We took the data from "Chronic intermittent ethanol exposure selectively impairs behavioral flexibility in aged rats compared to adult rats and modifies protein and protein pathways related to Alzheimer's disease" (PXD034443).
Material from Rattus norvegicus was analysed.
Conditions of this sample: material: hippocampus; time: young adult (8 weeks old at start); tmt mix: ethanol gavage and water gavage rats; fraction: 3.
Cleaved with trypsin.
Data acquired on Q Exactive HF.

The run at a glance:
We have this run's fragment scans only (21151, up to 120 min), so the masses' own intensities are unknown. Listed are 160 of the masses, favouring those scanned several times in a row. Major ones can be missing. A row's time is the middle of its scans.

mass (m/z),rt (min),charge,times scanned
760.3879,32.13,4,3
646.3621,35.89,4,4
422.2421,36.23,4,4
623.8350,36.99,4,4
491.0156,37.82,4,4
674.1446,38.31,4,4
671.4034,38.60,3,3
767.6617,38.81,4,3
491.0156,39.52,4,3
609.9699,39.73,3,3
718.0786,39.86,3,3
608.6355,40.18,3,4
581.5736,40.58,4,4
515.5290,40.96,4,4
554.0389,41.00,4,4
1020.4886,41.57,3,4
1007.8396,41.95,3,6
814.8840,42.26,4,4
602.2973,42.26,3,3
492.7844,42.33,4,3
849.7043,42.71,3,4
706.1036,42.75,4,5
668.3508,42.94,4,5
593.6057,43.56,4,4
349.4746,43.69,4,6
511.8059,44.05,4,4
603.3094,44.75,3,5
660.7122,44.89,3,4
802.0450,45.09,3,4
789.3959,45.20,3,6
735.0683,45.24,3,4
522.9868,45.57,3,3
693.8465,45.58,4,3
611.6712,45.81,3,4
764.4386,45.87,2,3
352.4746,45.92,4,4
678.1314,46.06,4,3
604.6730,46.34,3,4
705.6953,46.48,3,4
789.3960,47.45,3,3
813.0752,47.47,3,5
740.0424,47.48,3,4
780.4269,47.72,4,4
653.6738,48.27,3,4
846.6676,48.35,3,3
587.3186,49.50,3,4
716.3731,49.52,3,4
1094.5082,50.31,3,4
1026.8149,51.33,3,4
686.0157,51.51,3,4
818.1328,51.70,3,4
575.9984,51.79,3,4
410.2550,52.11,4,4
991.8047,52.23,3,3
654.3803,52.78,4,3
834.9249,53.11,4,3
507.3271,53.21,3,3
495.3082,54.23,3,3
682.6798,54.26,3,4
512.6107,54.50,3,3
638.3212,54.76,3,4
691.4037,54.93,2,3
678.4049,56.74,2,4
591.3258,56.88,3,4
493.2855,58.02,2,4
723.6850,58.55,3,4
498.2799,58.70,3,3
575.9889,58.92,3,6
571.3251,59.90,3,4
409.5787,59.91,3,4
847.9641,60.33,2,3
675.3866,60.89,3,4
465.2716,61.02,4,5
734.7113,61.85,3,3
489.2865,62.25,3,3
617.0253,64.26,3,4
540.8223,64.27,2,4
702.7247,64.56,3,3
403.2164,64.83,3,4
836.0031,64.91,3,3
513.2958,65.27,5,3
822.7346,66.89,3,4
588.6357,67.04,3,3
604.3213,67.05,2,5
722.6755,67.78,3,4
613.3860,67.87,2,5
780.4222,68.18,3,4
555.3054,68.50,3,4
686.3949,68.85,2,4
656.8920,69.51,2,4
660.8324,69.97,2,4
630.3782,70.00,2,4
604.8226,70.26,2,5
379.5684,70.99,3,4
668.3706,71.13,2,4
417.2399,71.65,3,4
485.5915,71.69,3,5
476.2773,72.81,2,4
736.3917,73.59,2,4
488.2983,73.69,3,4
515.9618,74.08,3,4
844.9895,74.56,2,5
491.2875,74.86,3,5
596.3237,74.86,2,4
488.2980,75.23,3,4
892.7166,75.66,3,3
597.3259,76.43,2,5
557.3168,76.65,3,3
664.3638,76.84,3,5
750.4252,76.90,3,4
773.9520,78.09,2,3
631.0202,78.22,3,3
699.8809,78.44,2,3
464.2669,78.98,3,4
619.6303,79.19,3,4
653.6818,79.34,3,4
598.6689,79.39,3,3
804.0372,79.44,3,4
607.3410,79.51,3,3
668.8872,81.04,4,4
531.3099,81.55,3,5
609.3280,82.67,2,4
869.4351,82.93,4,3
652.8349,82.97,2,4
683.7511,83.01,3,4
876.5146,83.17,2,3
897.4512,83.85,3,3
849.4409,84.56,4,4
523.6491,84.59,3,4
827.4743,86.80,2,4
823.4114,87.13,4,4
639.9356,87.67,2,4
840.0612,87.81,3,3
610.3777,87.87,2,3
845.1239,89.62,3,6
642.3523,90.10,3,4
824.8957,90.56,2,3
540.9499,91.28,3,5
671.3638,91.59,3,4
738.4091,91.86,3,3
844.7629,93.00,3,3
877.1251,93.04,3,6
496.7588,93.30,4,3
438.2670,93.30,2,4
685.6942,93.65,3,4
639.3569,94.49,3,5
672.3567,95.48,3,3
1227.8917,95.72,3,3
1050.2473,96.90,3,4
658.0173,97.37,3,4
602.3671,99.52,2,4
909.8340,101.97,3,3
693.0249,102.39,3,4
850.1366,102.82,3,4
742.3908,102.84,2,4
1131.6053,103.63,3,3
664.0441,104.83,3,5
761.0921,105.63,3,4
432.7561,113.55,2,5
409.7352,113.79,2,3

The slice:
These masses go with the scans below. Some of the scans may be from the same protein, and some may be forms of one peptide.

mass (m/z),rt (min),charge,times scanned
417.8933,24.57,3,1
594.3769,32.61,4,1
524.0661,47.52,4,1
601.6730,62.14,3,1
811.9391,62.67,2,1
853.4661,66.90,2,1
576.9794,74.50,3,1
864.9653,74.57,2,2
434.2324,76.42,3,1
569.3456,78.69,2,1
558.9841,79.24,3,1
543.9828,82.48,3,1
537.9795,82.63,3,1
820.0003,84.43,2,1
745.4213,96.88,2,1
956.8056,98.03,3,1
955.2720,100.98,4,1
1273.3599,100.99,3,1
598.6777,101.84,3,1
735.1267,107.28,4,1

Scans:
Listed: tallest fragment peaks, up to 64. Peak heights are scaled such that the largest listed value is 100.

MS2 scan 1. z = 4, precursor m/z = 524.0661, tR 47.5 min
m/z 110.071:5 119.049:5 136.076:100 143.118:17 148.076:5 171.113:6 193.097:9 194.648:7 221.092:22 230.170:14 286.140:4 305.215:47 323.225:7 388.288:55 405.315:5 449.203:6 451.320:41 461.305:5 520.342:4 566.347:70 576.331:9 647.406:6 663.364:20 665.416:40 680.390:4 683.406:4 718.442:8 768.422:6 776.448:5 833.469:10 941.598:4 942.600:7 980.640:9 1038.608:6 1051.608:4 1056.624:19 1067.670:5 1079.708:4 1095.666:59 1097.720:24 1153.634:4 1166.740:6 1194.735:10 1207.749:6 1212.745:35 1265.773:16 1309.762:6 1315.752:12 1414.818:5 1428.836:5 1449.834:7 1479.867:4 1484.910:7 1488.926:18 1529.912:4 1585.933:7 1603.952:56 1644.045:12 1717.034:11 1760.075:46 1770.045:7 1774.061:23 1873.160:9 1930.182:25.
Sequence: YGIDK[TMTpro]DK[TMTpro]VDK[TMTpro]
Reliability: very high, 99%
Alternative assignments: nothing close
Source protein: Src substrate cortactin (Cttn, Q66HL2)
What each peak is: 136.076 = immonium Y; 143.118 = int(GI-CO); 171.113 = int(GI); 193.097 = a2; 221.092 = b2; 286.140 = int(GID); 305.215 = cleaved tag; 449.203 = b4; 451.320 = y1; 566.347 = y2; 647.406 = y3-H2O; 663.364 = int(DK[TMTpro]D); 665.416 = y3; 718.442 = int(GIDK[TMTpro]); 776.448 = int(IDK[TMTpro]D); 980.640 = int(K[TMTpro]DK[TMTpro]); 1079.708 = y4-H2O; 1095.666 = int(DK[TMTpro]DK[TMTpro]); 1097.720 = y4; 1194.735 = y5-H2O; 1212.745 = y5; 1428.836 = b7; 1760.075 = y7; 1873.160 = y8; 1930.182 = y9

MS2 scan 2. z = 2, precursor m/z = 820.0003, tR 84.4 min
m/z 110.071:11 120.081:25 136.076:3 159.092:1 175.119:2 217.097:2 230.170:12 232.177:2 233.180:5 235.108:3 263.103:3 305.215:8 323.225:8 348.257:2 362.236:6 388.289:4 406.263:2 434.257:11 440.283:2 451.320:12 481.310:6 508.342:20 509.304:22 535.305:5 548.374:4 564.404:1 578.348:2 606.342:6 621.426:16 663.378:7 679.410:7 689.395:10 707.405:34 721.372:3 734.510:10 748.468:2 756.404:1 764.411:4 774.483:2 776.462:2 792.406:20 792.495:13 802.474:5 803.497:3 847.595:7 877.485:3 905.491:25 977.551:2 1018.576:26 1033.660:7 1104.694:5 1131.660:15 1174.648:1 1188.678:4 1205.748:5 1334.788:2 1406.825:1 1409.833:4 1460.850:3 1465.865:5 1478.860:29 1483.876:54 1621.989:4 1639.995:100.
Sequence: [TMTpro]-ETAGELLLGK[TMTpro]
Reliability: very high, 99%
Alternative assignments: nothing close
Source protein: Lysosomal-trafficking regulator (Lyst, A0A8I6B436)
What each peak is: 305.215 = cleaved tag; 406.263 = a1; 434.257 = b1; 451.320 = y1; 508.342 = y2; 535.305 = b2; 578.348 = a3; 606.342 = b3; 621.426 = y3; 734.510 = y4; 764.411 = a5; 792.406 = b5; 847.595 = y5; 905.491 = b6; 1018.576 = b7; 1033.660 = y7; 1104.694 = y8; 1131.660 = b8; 1188.678 = b9; 1205.748 = y9

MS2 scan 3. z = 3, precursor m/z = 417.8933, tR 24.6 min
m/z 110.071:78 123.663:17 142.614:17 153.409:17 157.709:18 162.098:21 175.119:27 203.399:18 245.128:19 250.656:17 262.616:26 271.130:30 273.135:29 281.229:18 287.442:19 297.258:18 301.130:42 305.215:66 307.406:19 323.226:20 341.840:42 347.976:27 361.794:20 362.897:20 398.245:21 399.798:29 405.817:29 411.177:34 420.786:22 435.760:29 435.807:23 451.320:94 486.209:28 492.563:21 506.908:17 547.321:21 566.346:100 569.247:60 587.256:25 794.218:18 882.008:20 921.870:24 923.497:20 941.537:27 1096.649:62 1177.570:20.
Sequence: no confident match

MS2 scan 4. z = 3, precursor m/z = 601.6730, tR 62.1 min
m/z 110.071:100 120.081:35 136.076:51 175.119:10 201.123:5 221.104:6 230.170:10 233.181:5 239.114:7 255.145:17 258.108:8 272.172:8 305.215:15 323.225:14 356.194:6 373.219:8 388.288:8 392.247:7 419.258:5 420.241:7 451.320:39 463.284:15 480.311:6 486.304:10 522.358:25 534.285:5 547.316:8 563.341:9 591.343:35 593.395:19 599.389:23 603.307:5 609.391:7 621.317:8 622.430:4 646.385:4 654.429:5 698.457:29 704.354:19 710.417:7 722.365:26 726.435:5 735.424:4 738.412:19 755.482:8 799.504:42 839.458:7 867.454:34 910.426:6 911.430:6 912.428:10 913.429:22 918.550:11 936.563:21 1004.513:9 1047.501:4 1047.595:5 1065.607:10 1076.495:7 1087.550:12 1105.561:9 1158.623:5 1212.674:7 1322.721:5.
Sequence: [TMTpro]-SAQFEHTVLITPR
Reliability: very high, 99%
Alternative assignments: nothing close
Source protein: Methionine aminopeptidase-like 1 (Predicted), isoform CRA_a (Metapl1_predicted, A6HM51)
What each peak is: 110.071 = immonium H; 120.081 = immonium F; 175.119 = y1; 201.123 = int(TV); 221.104 = int(HT-H2O); 239.114 = int(HT); 255.145 = y2-NH3; 272.172 = y2; 305.215 = cleaved tag; 356.194 = y3-NH3; 373.219 = y3; 392.247 = b1; 463.284 = b2; 486.304 = y4; 591.343 = b3; 599.389 = y5; 698.457 = y6; 710.417 = a4; 738.412 = b4; 799.504 = y7; 839.458 = a5; 867.454 = b5; 918.550 = y8-H2O; 936.563 = y8; 1004.513 = b6; 1047.595 = y9-H2O; 1065.607 = y9; 1087.550 = b7-H2O; 1105.561 = b7; 1212.674 = y10; 1322.721 = y11-H2O

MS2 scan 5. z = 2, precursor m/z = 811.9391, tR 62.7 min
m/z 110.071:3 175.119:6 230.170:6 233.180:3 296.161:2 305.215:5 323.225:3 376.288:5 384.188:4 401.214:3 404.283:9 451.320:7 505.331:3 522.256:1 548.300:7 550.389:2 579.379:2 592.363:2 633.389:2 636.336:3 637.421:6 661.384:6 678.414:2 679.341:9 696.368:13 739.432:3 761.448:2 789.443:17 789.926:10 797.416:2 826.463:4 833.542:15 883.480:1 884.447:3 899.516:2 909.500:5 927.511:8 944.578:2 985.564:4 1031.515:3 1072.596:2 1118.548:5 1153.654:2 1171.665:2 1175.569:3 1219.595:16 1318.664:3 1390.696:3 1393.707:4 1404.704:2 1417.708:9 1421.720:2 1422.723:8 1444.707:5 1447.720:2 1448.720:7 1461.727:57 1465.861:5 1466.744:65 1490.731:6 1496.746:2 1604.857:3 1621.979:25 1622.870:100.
Sequence: [TMTpro]-VTSFSTPPTPER
Reliability: very high, 99%
Alternative assignments: nothing close
Source protein: Uncharacterized protein KIAA0930 homolog (Q4G008)
What each peak is: 175.119 = y1; 305.215 = cleaved tag; 376.288 = a1; 384.188 = y3-NH3; 401.214 = y3; 404.283 = b1; 505.331 = b2; 592.363 = b3; 679.341 = y6-NH3; 696.368 = y6; 739.432 = b4; 797.416 = y7; 826.463 = b5; 884.447 = y8; 899.516 = a6; 909.500 = b6-H2O; 927.511 = b6; 1031.515 = y9; 1118.548 = y10; 1219.595 = y11; 1622.870 = p

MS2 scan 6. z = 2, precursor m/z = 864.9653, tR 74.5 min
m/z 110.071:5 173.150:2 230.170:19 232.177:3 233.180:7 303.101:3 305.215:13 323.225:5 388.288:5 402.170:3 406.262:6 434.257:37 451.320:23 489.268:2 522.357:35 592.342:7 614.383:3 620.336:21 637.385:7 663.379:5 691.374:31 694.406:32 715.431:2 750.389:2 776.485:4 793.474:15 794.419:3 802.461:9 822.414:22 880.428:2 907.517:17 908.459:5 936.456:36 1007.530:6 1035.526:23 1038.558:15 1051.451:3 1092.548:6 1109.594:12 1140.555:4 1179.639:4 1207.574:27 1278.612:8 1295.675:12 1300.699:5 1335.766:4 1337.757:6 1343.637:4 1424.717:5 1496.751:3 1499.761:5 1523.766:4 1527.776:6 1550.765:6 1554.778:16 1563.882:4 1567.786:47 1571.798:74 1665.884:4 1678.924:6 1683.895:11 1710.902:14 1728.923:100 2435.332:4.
Sequence: [TMTpro]-EWAMNVGDAK[TMTpro]
Reliability: very high, 99%
Alternative assignments: nothing close
Source protein: Catechol O-methyltransferase (Comt, P22734)
What each peak is: 305.215 = cleaved tag; 406.262 = a1; 434.257 = b1; 451.320 = y1; 522.357 = y2; 592.342 = a2; 620.336 = b2; 637.385 = y3; 663.379 = a3; 691.374 = b3; 694.406 = y4; 793.474 = y5; 794.419 = a4; 822.414 = b4; 907.517 = y6; 908.459 = a5; 936.456 = b5; 1007.530 = a6; 1035.526 = b6; 1038.558 = y7; 1092.548 = b7; 1109.594 = y8; 1207.574 = b8; 1278.612 = b9; 1295.675 = y9; 1728.923 = p

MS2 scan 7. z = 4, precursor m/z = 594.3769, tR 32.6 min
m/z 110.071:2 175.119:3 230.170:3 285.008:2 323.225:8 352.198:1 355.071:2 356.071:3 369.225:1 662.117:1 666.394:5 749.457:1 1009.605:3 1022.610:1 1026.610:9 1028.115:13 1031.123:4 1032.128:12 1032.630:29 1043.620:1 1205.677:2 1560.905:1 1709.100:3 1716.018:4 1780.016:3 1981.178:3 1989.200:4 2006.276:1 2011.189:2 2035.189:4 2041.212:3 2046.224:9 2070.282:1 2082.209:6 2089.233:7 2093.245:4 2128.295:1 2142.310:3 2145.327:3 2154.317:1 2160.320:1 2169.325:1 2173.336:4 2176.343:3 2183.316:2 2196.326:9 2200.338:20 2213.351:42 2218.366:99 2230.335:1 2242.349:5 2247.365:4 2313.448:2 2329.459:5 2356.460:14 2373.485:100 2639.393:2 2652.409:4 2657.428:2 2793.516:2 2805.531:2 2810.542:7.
Sequence: [TMTpro]-K[TMTpro]K[TMTpro]PNATRPVTPPR
Reliability: high, 90%
Alternative assignments: nothing close
Source protein: Serine/threonine-protein phosphatase PP1-gamma catalytic subunit (Ppp1cc, P63088)
What each peak is: 175.119 = y1; 352.198 = y3-NH3; 369.225 = y3; 666.394 = y6; 1205.677 = y11; 1709.100 = b7; 2006.276 = b10

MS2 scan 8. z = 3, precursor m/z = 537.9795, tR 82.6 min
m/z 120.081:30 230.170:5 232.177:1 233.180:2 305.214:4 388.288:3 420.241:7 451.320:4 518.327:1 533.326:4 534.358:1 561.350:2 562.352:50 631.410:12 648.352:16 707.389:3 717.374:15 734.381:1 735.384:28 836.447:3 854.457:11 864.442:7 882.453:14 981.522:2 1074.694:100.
Sequence: [TMTpro]-DIDSFVPT[Dehydrated]K[TMTpro]
Reliability: high, 90%
Alternative assignments: nothing close
Source protein: Dihydrolipoyllysine-residue acetyltransferase component of pyruvate dehydrogenase complex, mitochondrial (Dlat, P08461)
What each peak is: 120.081 = immonium F; 305.214 = cleaved tag; 420.241 = b1; 451.320 = y1; 533.326 = b2; 534.358 = y2; 631.410 = y3; 648.352 = b3; 707.389 = a4; 717.374 = b4-H2O; 735.384 = b4; 854.457 = a5; 864.442 = b5-H2O; 882.453 = b5; 981.522 = b6

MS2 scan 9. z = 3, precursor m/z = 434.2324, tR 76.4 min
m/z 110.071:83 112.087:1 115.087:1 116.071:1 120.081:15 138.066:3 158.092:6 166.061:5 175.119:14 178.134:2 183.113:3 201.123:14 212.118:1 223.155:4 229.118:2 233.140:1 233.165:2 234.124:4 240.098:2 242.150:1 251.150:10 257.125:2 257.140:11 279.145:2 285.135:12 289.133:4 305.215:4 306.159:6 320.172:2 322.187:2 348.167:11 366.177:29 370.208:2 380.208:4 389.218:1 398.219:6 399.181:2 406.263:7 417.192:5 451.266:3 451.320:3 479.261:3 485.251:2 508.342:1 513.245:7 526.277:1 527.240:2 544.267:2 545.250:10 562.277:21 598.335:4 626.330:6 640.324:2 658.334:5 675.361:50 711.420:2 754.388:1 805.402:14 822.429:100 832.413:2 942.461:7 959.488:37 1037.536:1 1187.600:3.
Sequence: IDLHFLQQMR
Reliability: very high, 99%
Alternative assignments: nothing close
Source protein: Deaminated glutathione amidase (Nit1, Q7TQ94)
What each peak is: 110.071 = immonium H; 112.087 = immonium R-NH3; 120.081 = immonium F; 158.092 = y1-NH3; 175.119 = y1; 201.123 = a2; 223.155 = int(LH-CO); 229.118 = b2; 242.150 = int(LQ); 251.150 = int(LH); 257.125 = int(QQ); 257.140 = int(HF-CO); 285.135 = int(HF); 289.133 = y2-NH3; 306.159 = y2; 366.177 = int(DLH); 370.208 = b6 2+; 389.218 = int(FLQ); 398.219 = int(LHF); 417.192 = y3-NH3; 451.266 = a4; 479.261 = b4; 513.245 = int(DLHF); 526.277 = int(HFLQ); 544.267 = y4-H2O; 545.250 = y4-NH3; 562.277 = y4; 598.335 = a5; 626.330 = b5; 658.334 = y5-NH3; 675.361 = y5; 805.402 = y6-NH3; 822.429 = y6; 942.461 = y7-NH3; 959.488 = y7; 1187.600 = y9

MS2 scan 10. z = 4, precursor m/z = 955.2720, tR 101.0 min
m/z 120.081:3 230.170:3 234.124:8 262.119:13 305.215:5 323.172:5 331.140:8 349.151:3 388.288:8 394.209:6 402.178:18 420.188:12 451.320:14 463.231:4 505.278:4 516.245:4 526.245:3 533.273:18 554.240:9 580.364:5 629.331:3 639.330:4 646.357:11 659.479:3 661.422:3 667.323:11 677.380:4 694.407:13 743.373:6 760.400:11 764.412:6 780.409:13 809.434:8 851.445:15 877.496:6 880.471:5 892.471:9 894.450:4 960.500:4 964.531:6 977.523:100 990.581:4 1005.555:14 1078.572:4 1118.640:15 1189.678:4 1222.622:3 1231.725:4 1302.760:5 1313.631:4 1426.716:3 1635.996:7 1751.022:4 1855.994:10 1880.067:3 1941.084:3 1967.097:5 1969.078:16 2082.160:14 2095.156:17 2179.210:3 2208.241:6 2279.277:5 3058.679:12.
Sequence: NFSAIINPPQAC[Carbamidomethyl]ILAIGASEDK[TMTpro]LIPADNEK[TMTpro]
Reliability: very high, 99%
Alternative assignments: nothing close
Source protein: Dihydrolipoyllysine-residue acetyltransferase component of pyruvate dehydrogenase complex, mitochondrial (Dlat, P08461)
What each peak is: 120.081 = immonium F; 234.124 = a2; 262.119 = b2; 305.215 = cleaved tag; 323.172 = int(PPQ); 331.140 = b3-H2O; 349.151 = b3; 394.209 = int(PPQA); 402.178 = b4-H2O; 420.188 = b4; 451.320 = y1; 505.278 = a5; 516.245 = b5-NH3; 533.273 = b5; 554.240 = int(PPQAC[Carbamidomethyl]); 580.364 = y2; 629.331 = b6-NH3; 646.357 = b6; 659.479 = int(K[TMTpro]LI); 661.422 = int(DK[TMTpro]L); 667.323 = int(PPQAC[Carbamidomethyl]I); 677.380 = y3-NH3; 694.407 = y3; 743.373 = b7-NH3; 760.400 = b7; 764.412 = int(SEDK[TMTpro]); 809.434 = y4; 880.471 = y5; 960.500 = y6-NH3; 977.523 = y6; 1313.631 = b12; 1426.716 = b13; 1635.996 = y9; 1751.022 = y10; 1880.067 = y11; 1967.097 = y12; 2095.156 = y14; 2208.241 = y15; 2279.277 = y16; 3058.679 = y23

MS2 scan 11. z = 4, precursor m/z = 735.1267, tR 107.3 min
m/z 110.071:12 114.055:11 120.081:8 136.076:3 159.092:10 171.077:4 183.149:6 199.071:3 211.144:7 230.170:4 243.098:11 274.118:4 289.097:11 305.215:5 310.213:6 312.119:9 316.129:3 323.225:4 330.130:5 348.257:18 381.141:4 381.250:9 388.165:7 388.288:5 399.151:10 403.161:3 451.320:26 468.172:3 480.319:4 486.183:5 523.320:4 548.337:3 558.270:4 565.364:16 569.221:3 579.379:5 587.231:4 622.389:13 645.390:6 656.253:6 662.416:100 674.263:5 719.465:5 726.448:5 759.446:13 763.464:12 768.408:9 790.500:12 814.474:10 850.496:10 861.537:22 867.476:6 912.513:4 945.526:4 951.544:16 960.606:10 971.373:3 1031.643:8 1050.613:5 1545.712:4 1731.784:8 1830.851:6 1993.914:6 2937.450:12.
Sequence: [Acetyl]-AESSSTSWELPLVAVC[Carbamidomethyl]QVTSTPNK[TMTpro]
Reliability: high, 90%
Alternative assignments: nothing close
Source protein: Deaminated glutathione amidase (Nit1, Q7TQ94)
What each peak is: 114.055 = b1; 159.092 = immonium W; 183.149 = int(LP-CO); 211.144 = int(LP); 243.098 = b2; 274.118 = int(SW); 289.097 = int(C[Carbamidomethyl]Q); 305.215 = cleaved tag; 310.213 = int(PLV); 312.119 = b3-H2O; 316.129 = int(WE); 330.130 = b3; 381.250 = int(PLVA); 388.165 = int(VC[Carbamidomethyl]Q); 399.151 = b4-H2O; 403.161 = int(SWE); 451.320 = y1; 480.319 = int(PLVAV); 486.183 = b5-H2O; 548.337 = y2-NH3; 565.364 = y2; 587.231 = b6-H2O; 645.390 = y3-NH3; 662.416 = y3; 674.263 = b7-H2O; 763.464 = y4; 850.496 = y5; 951.544 = y6; 1050.613 = y7

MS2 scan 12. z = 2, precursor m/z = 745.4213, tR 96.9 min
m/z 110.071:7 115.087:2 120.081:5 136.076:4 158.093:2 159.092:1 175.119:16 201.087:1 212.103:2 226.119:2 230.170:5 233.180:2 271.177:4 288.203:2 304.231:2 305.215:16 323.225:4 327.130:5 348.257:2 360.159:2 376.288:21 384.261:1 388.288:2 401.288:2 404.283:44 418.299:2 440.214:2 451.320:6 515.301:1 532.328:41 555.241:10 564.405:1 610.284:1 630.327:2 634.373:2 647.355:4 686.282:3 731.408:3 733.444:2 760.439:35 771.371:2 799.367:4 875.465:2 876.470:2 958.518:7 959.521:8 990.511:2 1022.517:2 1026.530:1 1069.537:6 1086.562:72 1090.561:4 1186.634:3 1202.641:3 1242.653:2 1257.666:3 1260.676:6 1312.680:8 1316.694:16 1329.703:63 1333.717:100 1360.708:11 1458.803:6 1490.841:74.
Sequence: [TMTpro]-VPNDLDMLLR
Reliability: very high, 99%
Alternative assignments: nothing close
Source protein: Phospholipid transfer protein (Pltp, E9PSP1)
What each peak is: 158.093 = y1-NH3; 175.119 = y1; 271.177 = y2-NH3; 288.203 = y2; 305.215 = cleaved tag; 327.130 = int(PND); 360.159 = int(LDM); 376.288 = a1; 384.261 = y3-NH3; 401.288 = y3; 404.283 = b1; 440.214 = int(PNDL); 515.301 = y4-NH3; 532.328 = y4; 555.241 = int(PNDLD); 630.327 = y5-NH3; 647.355 = y5; 686.282 = int(PNDLDM); 760.439 = y6; 875.465 = y7; 958.518 = b6; 959.521 = b6 isotope; 1069.537 = y9-NH3; 1086.562 = y9; 1202.641 = b8

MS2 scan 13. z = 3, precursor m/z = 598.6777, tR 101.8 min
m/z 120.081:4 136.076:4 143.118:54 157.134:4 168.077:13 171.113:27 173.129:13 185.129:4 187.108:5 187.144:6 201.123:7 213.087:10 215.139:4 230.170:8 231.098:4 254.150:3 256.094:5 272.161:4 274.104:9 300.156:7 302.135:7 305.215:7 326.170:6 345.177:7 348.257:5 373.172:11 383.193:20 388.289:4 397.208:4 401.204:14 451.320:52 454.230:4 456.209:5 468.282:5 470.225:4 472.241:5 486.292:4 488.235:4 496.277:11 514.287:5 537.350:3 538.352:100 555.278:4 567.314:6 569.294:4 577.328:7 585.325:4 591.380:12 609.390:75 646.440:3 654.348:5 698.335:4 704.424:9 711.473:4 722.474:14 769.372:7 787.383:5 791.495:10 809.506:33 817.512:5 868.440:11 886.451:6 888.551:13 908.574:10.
Sequence: GLETIASDVVSLASK[TMTpro]
Reliability: very high, 99%
Alternative assignments: nothing close
Source protein: Dihydrolipoyllysine-residue acetyltransferase component of pyruvate dehydrogenase complex, mitochondrial (Dlat, P08461)
What each peak is: 143.118 = a2; 157.134 = int(IA-CO); 171.113 = b2; 173.129 = int(SL-CO); 185.129 = int(IA); 187.108 = int(VS); 187.144 = int(TI-CO); 201.123 = int(SL); 213.087 = int(ET-H2O); 215.139 = int(TI); 231.098 = int(ET); 256.094 = int(ASD-H2O); 272.161 = a3; 274.104 = int(ASD); 300.156 = b3; 302.135 = int(SDV); 305.215 = cleaved tag; 373.172 = int(ASDV); 383.193 = b4-H2O; 401.204 = b4; 451.320 = y1; 486.292 = a5; 496.277 = b5-H2O; 514.287 = b5; 538.352 = y2; 567.314 = b6-H2O; 585.325 = b6; 591.380 = y3-H2O; 609.390 = y3; 654.348 = b7-H2O; 722.474 = y4; 769.372 = b8-H2O; 787.383 = b8; 791.495 = y5-H2O; 809.506 = y5; 868.440 = b9-H2O; 886.451 = b9; 908.574 = y6

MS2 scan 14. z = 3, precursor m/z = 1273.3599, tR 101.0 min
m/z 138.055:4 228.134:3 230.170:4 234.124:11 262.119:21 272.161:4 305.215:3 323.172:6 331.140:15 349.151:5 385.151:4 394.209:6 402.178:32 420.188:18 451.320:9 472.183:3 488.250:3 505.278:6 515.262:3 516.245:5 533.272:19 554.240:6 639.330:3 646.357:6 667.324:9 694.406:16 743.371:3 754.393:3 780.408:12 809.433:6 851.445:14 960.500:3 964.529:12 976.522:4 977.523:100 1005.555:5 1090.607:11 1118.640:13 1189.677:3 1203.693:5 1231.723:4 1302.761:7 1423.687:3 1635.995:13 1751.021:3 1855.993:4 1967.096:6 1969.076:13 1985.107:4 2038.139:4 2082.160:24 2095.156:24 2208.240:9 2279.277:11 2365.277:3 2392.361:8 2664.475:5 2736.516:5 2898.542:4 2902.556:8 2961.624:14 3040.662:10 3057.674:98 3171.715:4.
The same neutral mass as scan 10, at another charge and at about the same time. Shared peaks include scan 10's y4, y6, y9, y10, y12, y14, y15 and y16.
Sequence: NFSAIINPPQAC[Carbamidomethyl]ILAIGASEDK[TMTpro]LIPADNEK[TMTpro]
Reliability: very high, 99%
Alternative assignments: nothing close
Source protein: Dihydrolipoyllysine-residue acetyltransferase component of pyruvate dehydrogenase complex, mitochondrial (Dlat, P08461)
What each peak is: 228.134 = int(IN); 234.124 = a2; 262.119 = b2; 272.161 = int(SAI); 305.215 = cleaved tag; 323.172 = int(PPQ); 331.140 = b3-H2O; 349.151 = b3; 394.209 = int(PPQA); 402.178 = b4-H2O; 420.188 = b4; 451.320 = y1; 505.278 = a5; 515.262 = b5-H2O; 516.245 = b5-NH3; 533.272 = b5; 554.240 = int(PPQAC[Carbamidomethyl]); 646.357 = b6; 667.324 = int(PPQAC[Carbamidomethyl]I); 694.406 = y3; 743.371 = b7-NH3; 809.433 = y4; 960.500 = y6-NH3; 977.523 = y6; 1090.607 = y7; 1203.693 = y8; 1635.995 = y9; 1751.021 = y10; 1967.096 = y12; 2038.139 = y13; 2095.156 = y14; 2208.240 = y15; 2279.277 = y16; 2392.361 = y17; 2736.516 = y20; 2961.624 = y22; 3040.662 = y23-H2O

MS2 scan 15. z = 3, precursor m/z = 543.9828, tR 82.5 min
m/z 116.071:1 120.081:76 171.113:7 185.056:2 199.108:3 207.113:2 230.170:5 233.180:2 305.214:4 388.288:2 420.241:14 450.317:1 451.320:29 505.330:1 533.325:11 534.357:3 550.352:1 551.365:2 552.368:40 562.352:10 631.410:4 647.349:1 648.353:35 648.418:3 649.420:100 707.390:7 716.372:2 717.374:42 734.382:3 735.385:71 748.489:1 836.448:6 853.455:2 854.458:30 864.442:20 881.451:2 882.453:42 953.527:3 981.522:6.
Compared with scan 8, this peptide measures about 18.01 Da heavier. The peaks in common include that scan's b1, b2, b3, b4, b5, b6 and y1. Shifted by that mass: scan 8's y2 to 552.368, y3 to 649.420.
Sequence: [TMTpro]-DIDSFVPTK[TMTpro]
Reliability: very high, 99%
Alternative assignments: nothing close
Source protein: Dihydrolipoyllysine-residue acetyltransferase component of pyruvate dehydrogenase complex, mitochondrial (Dlat, P08461)
What each peak is: 120.081 = immonium F; 171.113 = int(PT-CO); 199.108 = int(PT); 305.214 = cleaved tag; 420.241 = b1; 451.320 = y1; 505.330 = a2; 533.325 = b2; 534.357 = y2-H2O; 552.368 = y2; 631.410 = y3-H2O; 648.353 = b3; 649.420 = y3; 707.390 = a4; 717.374 = b4-H2O; 735.385 = b4; 748.489 = y4; 854.458 = a5; 864.442 = b5-H2O; 882.453 = b5; 953.527 = a6; 981.522 = b6

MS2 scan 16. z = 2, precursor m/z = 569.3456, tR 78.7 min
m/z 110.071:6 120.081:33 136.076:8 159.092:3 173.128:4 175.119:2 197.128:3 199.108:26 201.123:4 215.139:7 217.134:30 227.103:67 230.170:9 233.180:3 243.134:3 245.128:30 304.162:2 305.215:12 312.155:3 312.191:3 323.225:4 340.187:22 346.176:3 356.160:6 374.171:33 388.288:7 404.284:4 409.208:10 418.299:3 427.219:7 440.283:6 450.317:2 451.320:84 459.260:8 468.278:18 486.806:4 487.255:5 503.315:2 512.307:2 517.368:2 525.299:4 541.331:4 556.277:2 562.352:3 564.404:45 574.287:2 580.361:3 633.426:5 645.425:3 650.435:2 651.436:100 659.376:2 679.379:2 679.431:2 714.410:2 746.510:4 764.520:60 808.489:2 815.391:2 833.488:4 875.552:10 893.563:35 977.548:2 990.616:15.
Sequence: FPELSLK[TMTpro]
Reliability: very high, 99%
Alternative assignments: nothing close
Source protein: Deaminated glutathione amidase (Nit1, Q7TQ94)
What each peak is: 120.081 = immonium F; 173.128 = int(LS-CO); 199.108 = int(PE-CO); 201.123 = int(LS); 215.139 = int(EL-CO); 217.134 = a2; 227.103 = int(PE); 243.134 = int(EL); 245.128 = b2; 305.215 = cleaved tag; 340.187 = int(PEL); 346.176 = a3; 356.160 = b3-H2O; 374.171 = b3; 427.219 = int(PELS); 451.320 = y1; 459.260 = a4; 486.806 = y6-H2O 2+; 487.255 = b4; 556.277 = b5-H2O; 564.404 = y2; 574.287 = b5; 633.426 = y3-H2O; 651.436 = y3; 746.510 = y4-H2O; 764.520 = y4; 875.552 = y5-H2O; 893.563 = y5; 990.616 = y6

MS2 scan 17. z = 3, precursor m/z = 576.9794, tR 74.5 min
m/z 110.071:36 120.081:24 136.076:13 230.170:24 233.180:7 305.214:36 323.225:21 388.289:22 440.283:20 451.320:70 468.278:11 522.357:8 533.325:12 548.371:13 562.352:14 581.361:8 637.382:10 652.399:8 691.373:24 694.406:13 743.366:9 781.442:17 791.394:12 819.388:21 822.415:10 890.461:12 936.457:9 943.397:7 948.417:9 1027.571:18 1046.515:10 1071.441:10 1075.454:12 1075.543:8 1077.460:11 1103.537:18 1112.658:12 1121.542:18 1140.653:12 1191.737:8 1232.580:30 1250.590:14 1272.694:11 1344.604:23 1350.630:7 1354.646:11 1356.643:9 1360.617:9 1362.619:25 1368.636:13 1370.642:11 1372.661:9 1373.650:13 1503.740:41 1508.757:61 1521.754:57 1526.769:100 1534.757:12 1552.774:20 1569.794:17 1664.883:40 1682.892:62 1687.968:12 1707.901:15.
The same neutral mass as scan 6, in a different charge state and at about the same time. The peaks in common include that scan's b3, b4, b5, y1, y2, y3 and y4.
Sequence: [TMTpro]-EWAMNVGDAK[TMTpro]
Reliability: high, 90%
Alternative assignments: nothing close
Source protein: Catechol O-methyltransferase (Comt, P22734)
What each peak is: 305.214 = cleaved tag; 451.320 = y1; 522.357 = y2; 637.382 = y3; 691.373 = b3; 694.406 = y4; 822.415 = b4; 936.457 = b5

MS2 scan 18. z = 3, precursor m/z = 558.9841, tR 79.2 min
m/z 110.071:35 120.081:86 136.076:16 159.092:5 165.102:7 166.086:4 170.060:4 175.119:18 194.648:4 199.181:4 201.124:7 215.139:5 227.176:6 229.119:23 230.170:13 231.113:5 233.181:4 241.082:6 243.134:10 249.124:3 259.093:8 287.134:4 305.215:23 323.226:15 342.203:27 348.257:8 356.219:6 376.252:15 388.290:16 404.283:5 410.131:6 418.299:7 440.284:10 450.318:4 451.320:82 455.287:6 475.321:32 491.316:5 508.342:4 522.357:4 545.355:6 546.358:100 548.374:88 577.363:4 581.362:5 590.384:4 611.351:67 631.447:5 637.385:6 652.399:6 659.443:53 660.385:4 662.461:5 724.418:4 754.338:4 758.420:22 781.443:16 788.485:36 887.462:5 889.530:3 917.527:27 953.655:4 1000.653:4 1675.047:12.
Sequence: [TMTpro]-AVAIEEFC[Carbamidomethyl]K[TMTpro]
Reliability: very high, 99%
Alternative assignments: nothing close
Source protein: Palmitoyl-protein thioesterase ABHD10, mitochondrial (Abhd10, Q5I0K5)
What each peak is: 120.081 = immonium F; 215.139 = int(IE-CO); 241.082 = int(EE-H2O); 243.134 = int(IE); 259.093 = int(EE); 305.215 = cleaved tag; 348.257 = a1; 376.252 = b1; 451.320 = y1; 475.321 = b2; 546.358 = b3; 611.351 = y2; 631.447 = a4; 659.443 = b4; 758.420 = y3; 788.485 = b5; 887.462 = y4; 889.530 = a6; 917.527 = b6

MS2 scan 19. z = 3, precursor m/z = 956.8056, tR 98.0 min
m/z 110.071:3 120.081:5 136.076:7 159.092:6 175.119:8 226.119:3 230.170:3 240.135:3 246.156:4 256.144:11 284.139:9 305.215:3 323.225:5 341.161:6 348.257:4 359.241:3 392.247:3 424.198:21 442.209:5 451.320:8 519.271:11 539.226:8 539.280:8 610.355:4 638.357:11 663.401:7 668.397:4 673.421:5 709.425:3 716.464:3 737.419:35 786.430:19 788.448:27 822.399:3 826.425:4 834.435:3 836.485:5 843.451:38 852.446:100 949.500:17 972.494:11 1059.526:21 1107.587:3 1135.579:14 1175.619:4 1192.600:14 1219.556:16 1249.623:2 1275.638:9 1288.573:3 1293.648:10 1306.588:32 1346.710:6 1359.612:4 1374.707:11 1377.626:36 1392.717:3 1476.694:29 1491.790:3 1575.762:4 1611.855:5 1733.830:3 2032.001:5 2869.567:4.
Sequence: [TMTpro]-SM[Oxidation]VVDPWGTVVASC[Carbamidomethyl]SEGPGLC[Carbamidomethyl]LAR
Reliability: very high, 99%
Alternative assignments: nothing close
Source protein: Deaminated glutathione amidase (Nit1, Q7TQ94)
What each peak is: 159.092 = immonium W; 175.119 = y1; 246.156 = y2; 256.144 = int(PW-CO); 284.139 = int(PW); 305.215 = cleaved tag; 341.161 = int(PWG); 359.241 = y3; 392.247 = b1; 442.209 = int(PWGT); 519.271 = y4; 539.280 = b2; 610.355 = a3; 638.357 = b3; 673.421 = b4-CH4SO; 709.425 = a4; 737.419 = b4; 786.430 = y7; 788.448 = b5-CH4SO; 826.425 = y8-NH3; 834.435 = b5-H2O; 843.451 = y8; 852.446 = b5; 949.500 = b6; 972.494 = y9; 1059.526 = y10; 1107.587 = a7; 1135.579 = b7; 1192.600 = b8; 1219.556 = y11; 1275.638 = b9-H2O; 1288.573 = y12-H2O; 1293.648 = b9; 1306.588 = y12; 1359.612 = y13-H2O; 1374.707 = b10-H2O; 1377.626 = y13; 1392.717 = b10; 1476.694 = y14; 1491.790 = b11; 1575.762 = y15; 1733.830 = y17

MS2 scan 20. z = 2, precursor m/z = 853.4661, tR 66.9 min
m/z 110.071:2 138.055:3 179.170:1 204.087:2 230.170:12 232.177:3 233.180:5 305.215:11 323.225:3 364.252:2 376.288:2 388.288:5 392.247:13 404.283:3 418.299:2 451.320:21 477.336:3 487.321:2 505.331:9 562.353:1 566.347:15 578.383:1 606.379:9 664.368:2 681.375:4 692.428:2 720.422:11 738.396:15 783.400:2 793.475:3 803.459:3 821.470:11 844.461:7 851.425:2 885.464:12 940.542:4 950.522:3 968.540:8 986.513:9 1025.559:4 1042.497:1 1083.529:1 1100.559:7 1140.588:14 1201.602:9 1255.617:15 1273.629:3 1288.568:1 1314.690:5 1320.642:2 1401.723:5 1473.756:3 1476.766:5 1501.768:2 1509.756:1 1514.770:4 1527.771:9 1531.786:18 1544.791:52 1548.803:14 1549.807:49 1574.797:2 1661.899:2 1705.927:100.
Sequence: [TMTpro]-SLTNTFGDDK[TMTpro]
Reliability: very high, 99%
Alternative assignments: nothing close
Source protein: DIS3-like exonuclease 2 (Dis3l2, A0A0G2K6W6)
What each peak is: 305.215 = cleaved tag; 364.252 = a1; 392.247 = b1; 451.320 = y1; 477.336 = a2; 487.321 = b2-H2O; 505.331 = b2; 566.347 = y2; 578.383 = a3; 606.379 = b3; 681.375 = y3; 692.428 = a4; 720.422 = b4; 738.396 = y4; 793.475 = a5; 803.459 = b5-H2O; 821.470 = b5; 844.461 = p-H2O 2+; 885.464 = y5; 940.542 = a6; 950.522 = b6-H2O; 968.540 = b6; 986.513 = y6; 1025.559 = b7; 1083.529 = y7-NH3; 1100.559 = y7; 1140.588 = b8; 1201.602 = y8; 1255.617 = b9; 1314.690 = y9; 1705.927 = p

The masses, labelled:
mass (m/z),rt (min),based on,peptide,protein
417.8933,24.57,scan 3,unknown,-
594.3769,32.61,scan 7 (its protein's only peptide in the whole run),[TMTpro]-K[TMTpro]K[TMTpro]PNATRPVTPPR,Ppp1cc (rests on one peptide)
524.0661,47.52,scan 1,YGIDK[TMTpro]DK[TMTpro]VDK[TMTpro],Cttn
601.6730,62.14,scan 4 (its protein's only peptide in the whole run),[TMTpro]-SAQFEHTVLITPR,"Methionine aminopeptidase-like 1 (Predicted), isoform CRA_a (A6HM51) (rests on one peptide)"
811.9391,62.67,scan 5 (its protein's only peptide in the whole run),[TMTpro]-VTSFSTPPTPER,Uncharacterized protein KIAA0930 homolog (Q4G008) (rests on one peptide)
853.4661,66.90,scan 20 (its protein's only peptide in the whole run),[TMTpro]-SLTNTFGDDK[TMTpro],Dis3l2 (rests on one peptide)
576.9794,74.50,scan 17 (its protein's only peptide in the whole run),[TMTpro]-EWAMNVGDAK[TMTpro],Comt (rests on one peptide)
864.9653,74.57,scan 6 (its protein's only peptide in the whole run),[TMTpro]-EWAMNVGDAK[TMTpro],Comt (rests on one peptide)
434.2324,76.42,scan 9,IDLHFLQQMR,Nit1
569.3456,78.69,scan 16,FPELSLK[TMTpro],Nit1
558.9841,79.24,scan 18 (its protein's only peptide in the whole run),[TMTpro]-AVAIEEFC[Carbamidomethyl]K[TMTpro],Abhd10 (rests on one peptide)
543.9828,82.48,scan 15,[TMTpro]-DIDSFVPTK[TMTpro],Dlat
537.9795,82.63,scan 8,[TMTpro]-DIDSFVPT[Dehydrated]K[TMTpro],Dlat
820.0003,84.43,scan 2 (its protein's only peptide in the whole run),[TMTpro]-ETAGELLLGK[TMTpro],Lyst (rests on one peptide)
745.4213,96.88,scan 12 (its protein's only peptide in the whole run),[TMTpro]-VPNDLDMLLR,Pltp (rests on one peptide)
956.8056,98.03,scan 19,[TMTpro]-SM[Oxidation]VVDPWGTVVASC[Carbamidomethyl]SEGPGLC[Carbamidomethyl]LAR,Nit1
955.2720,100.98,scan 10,NFSAIINPPQAC[Carbamidomethyl]ILAIGASEDK[TMTpro]LIPADNEK[TMTpro],Dlat
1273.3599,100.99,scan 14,NFSAIINPPQAC[Carbamidomethyl]ILAIGASEDK[TMTpro]LIPADNEK[TMTpro],Dlat
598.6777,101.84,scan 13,GLETIASDVVSLASK[TMTpro],Dlat
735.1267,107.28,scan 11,[Acetyl]-AESSSTSWELPLVAVC[Carbamidomethyl]QVTSTPNK[TMTpro],Nit1

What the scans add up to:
- Scans 8, 10, 13, 14 and 15: 3 peptides of Dihydrolipoyllysine-residue acetyltransferase component of pyruvate dehydrogenase complex, mitochondrial (Dlat, P08461). These scans cover residues 374-382, 518-532 and 560-589 of its 632 residues.
- Scans 9, 11, 16 and 19: 4 peptides of Deaminated glutathione amidase (Nit1, Q7TQ94). These scans cover residues 38-61, 209-215 and 273-306 of its 327 residues.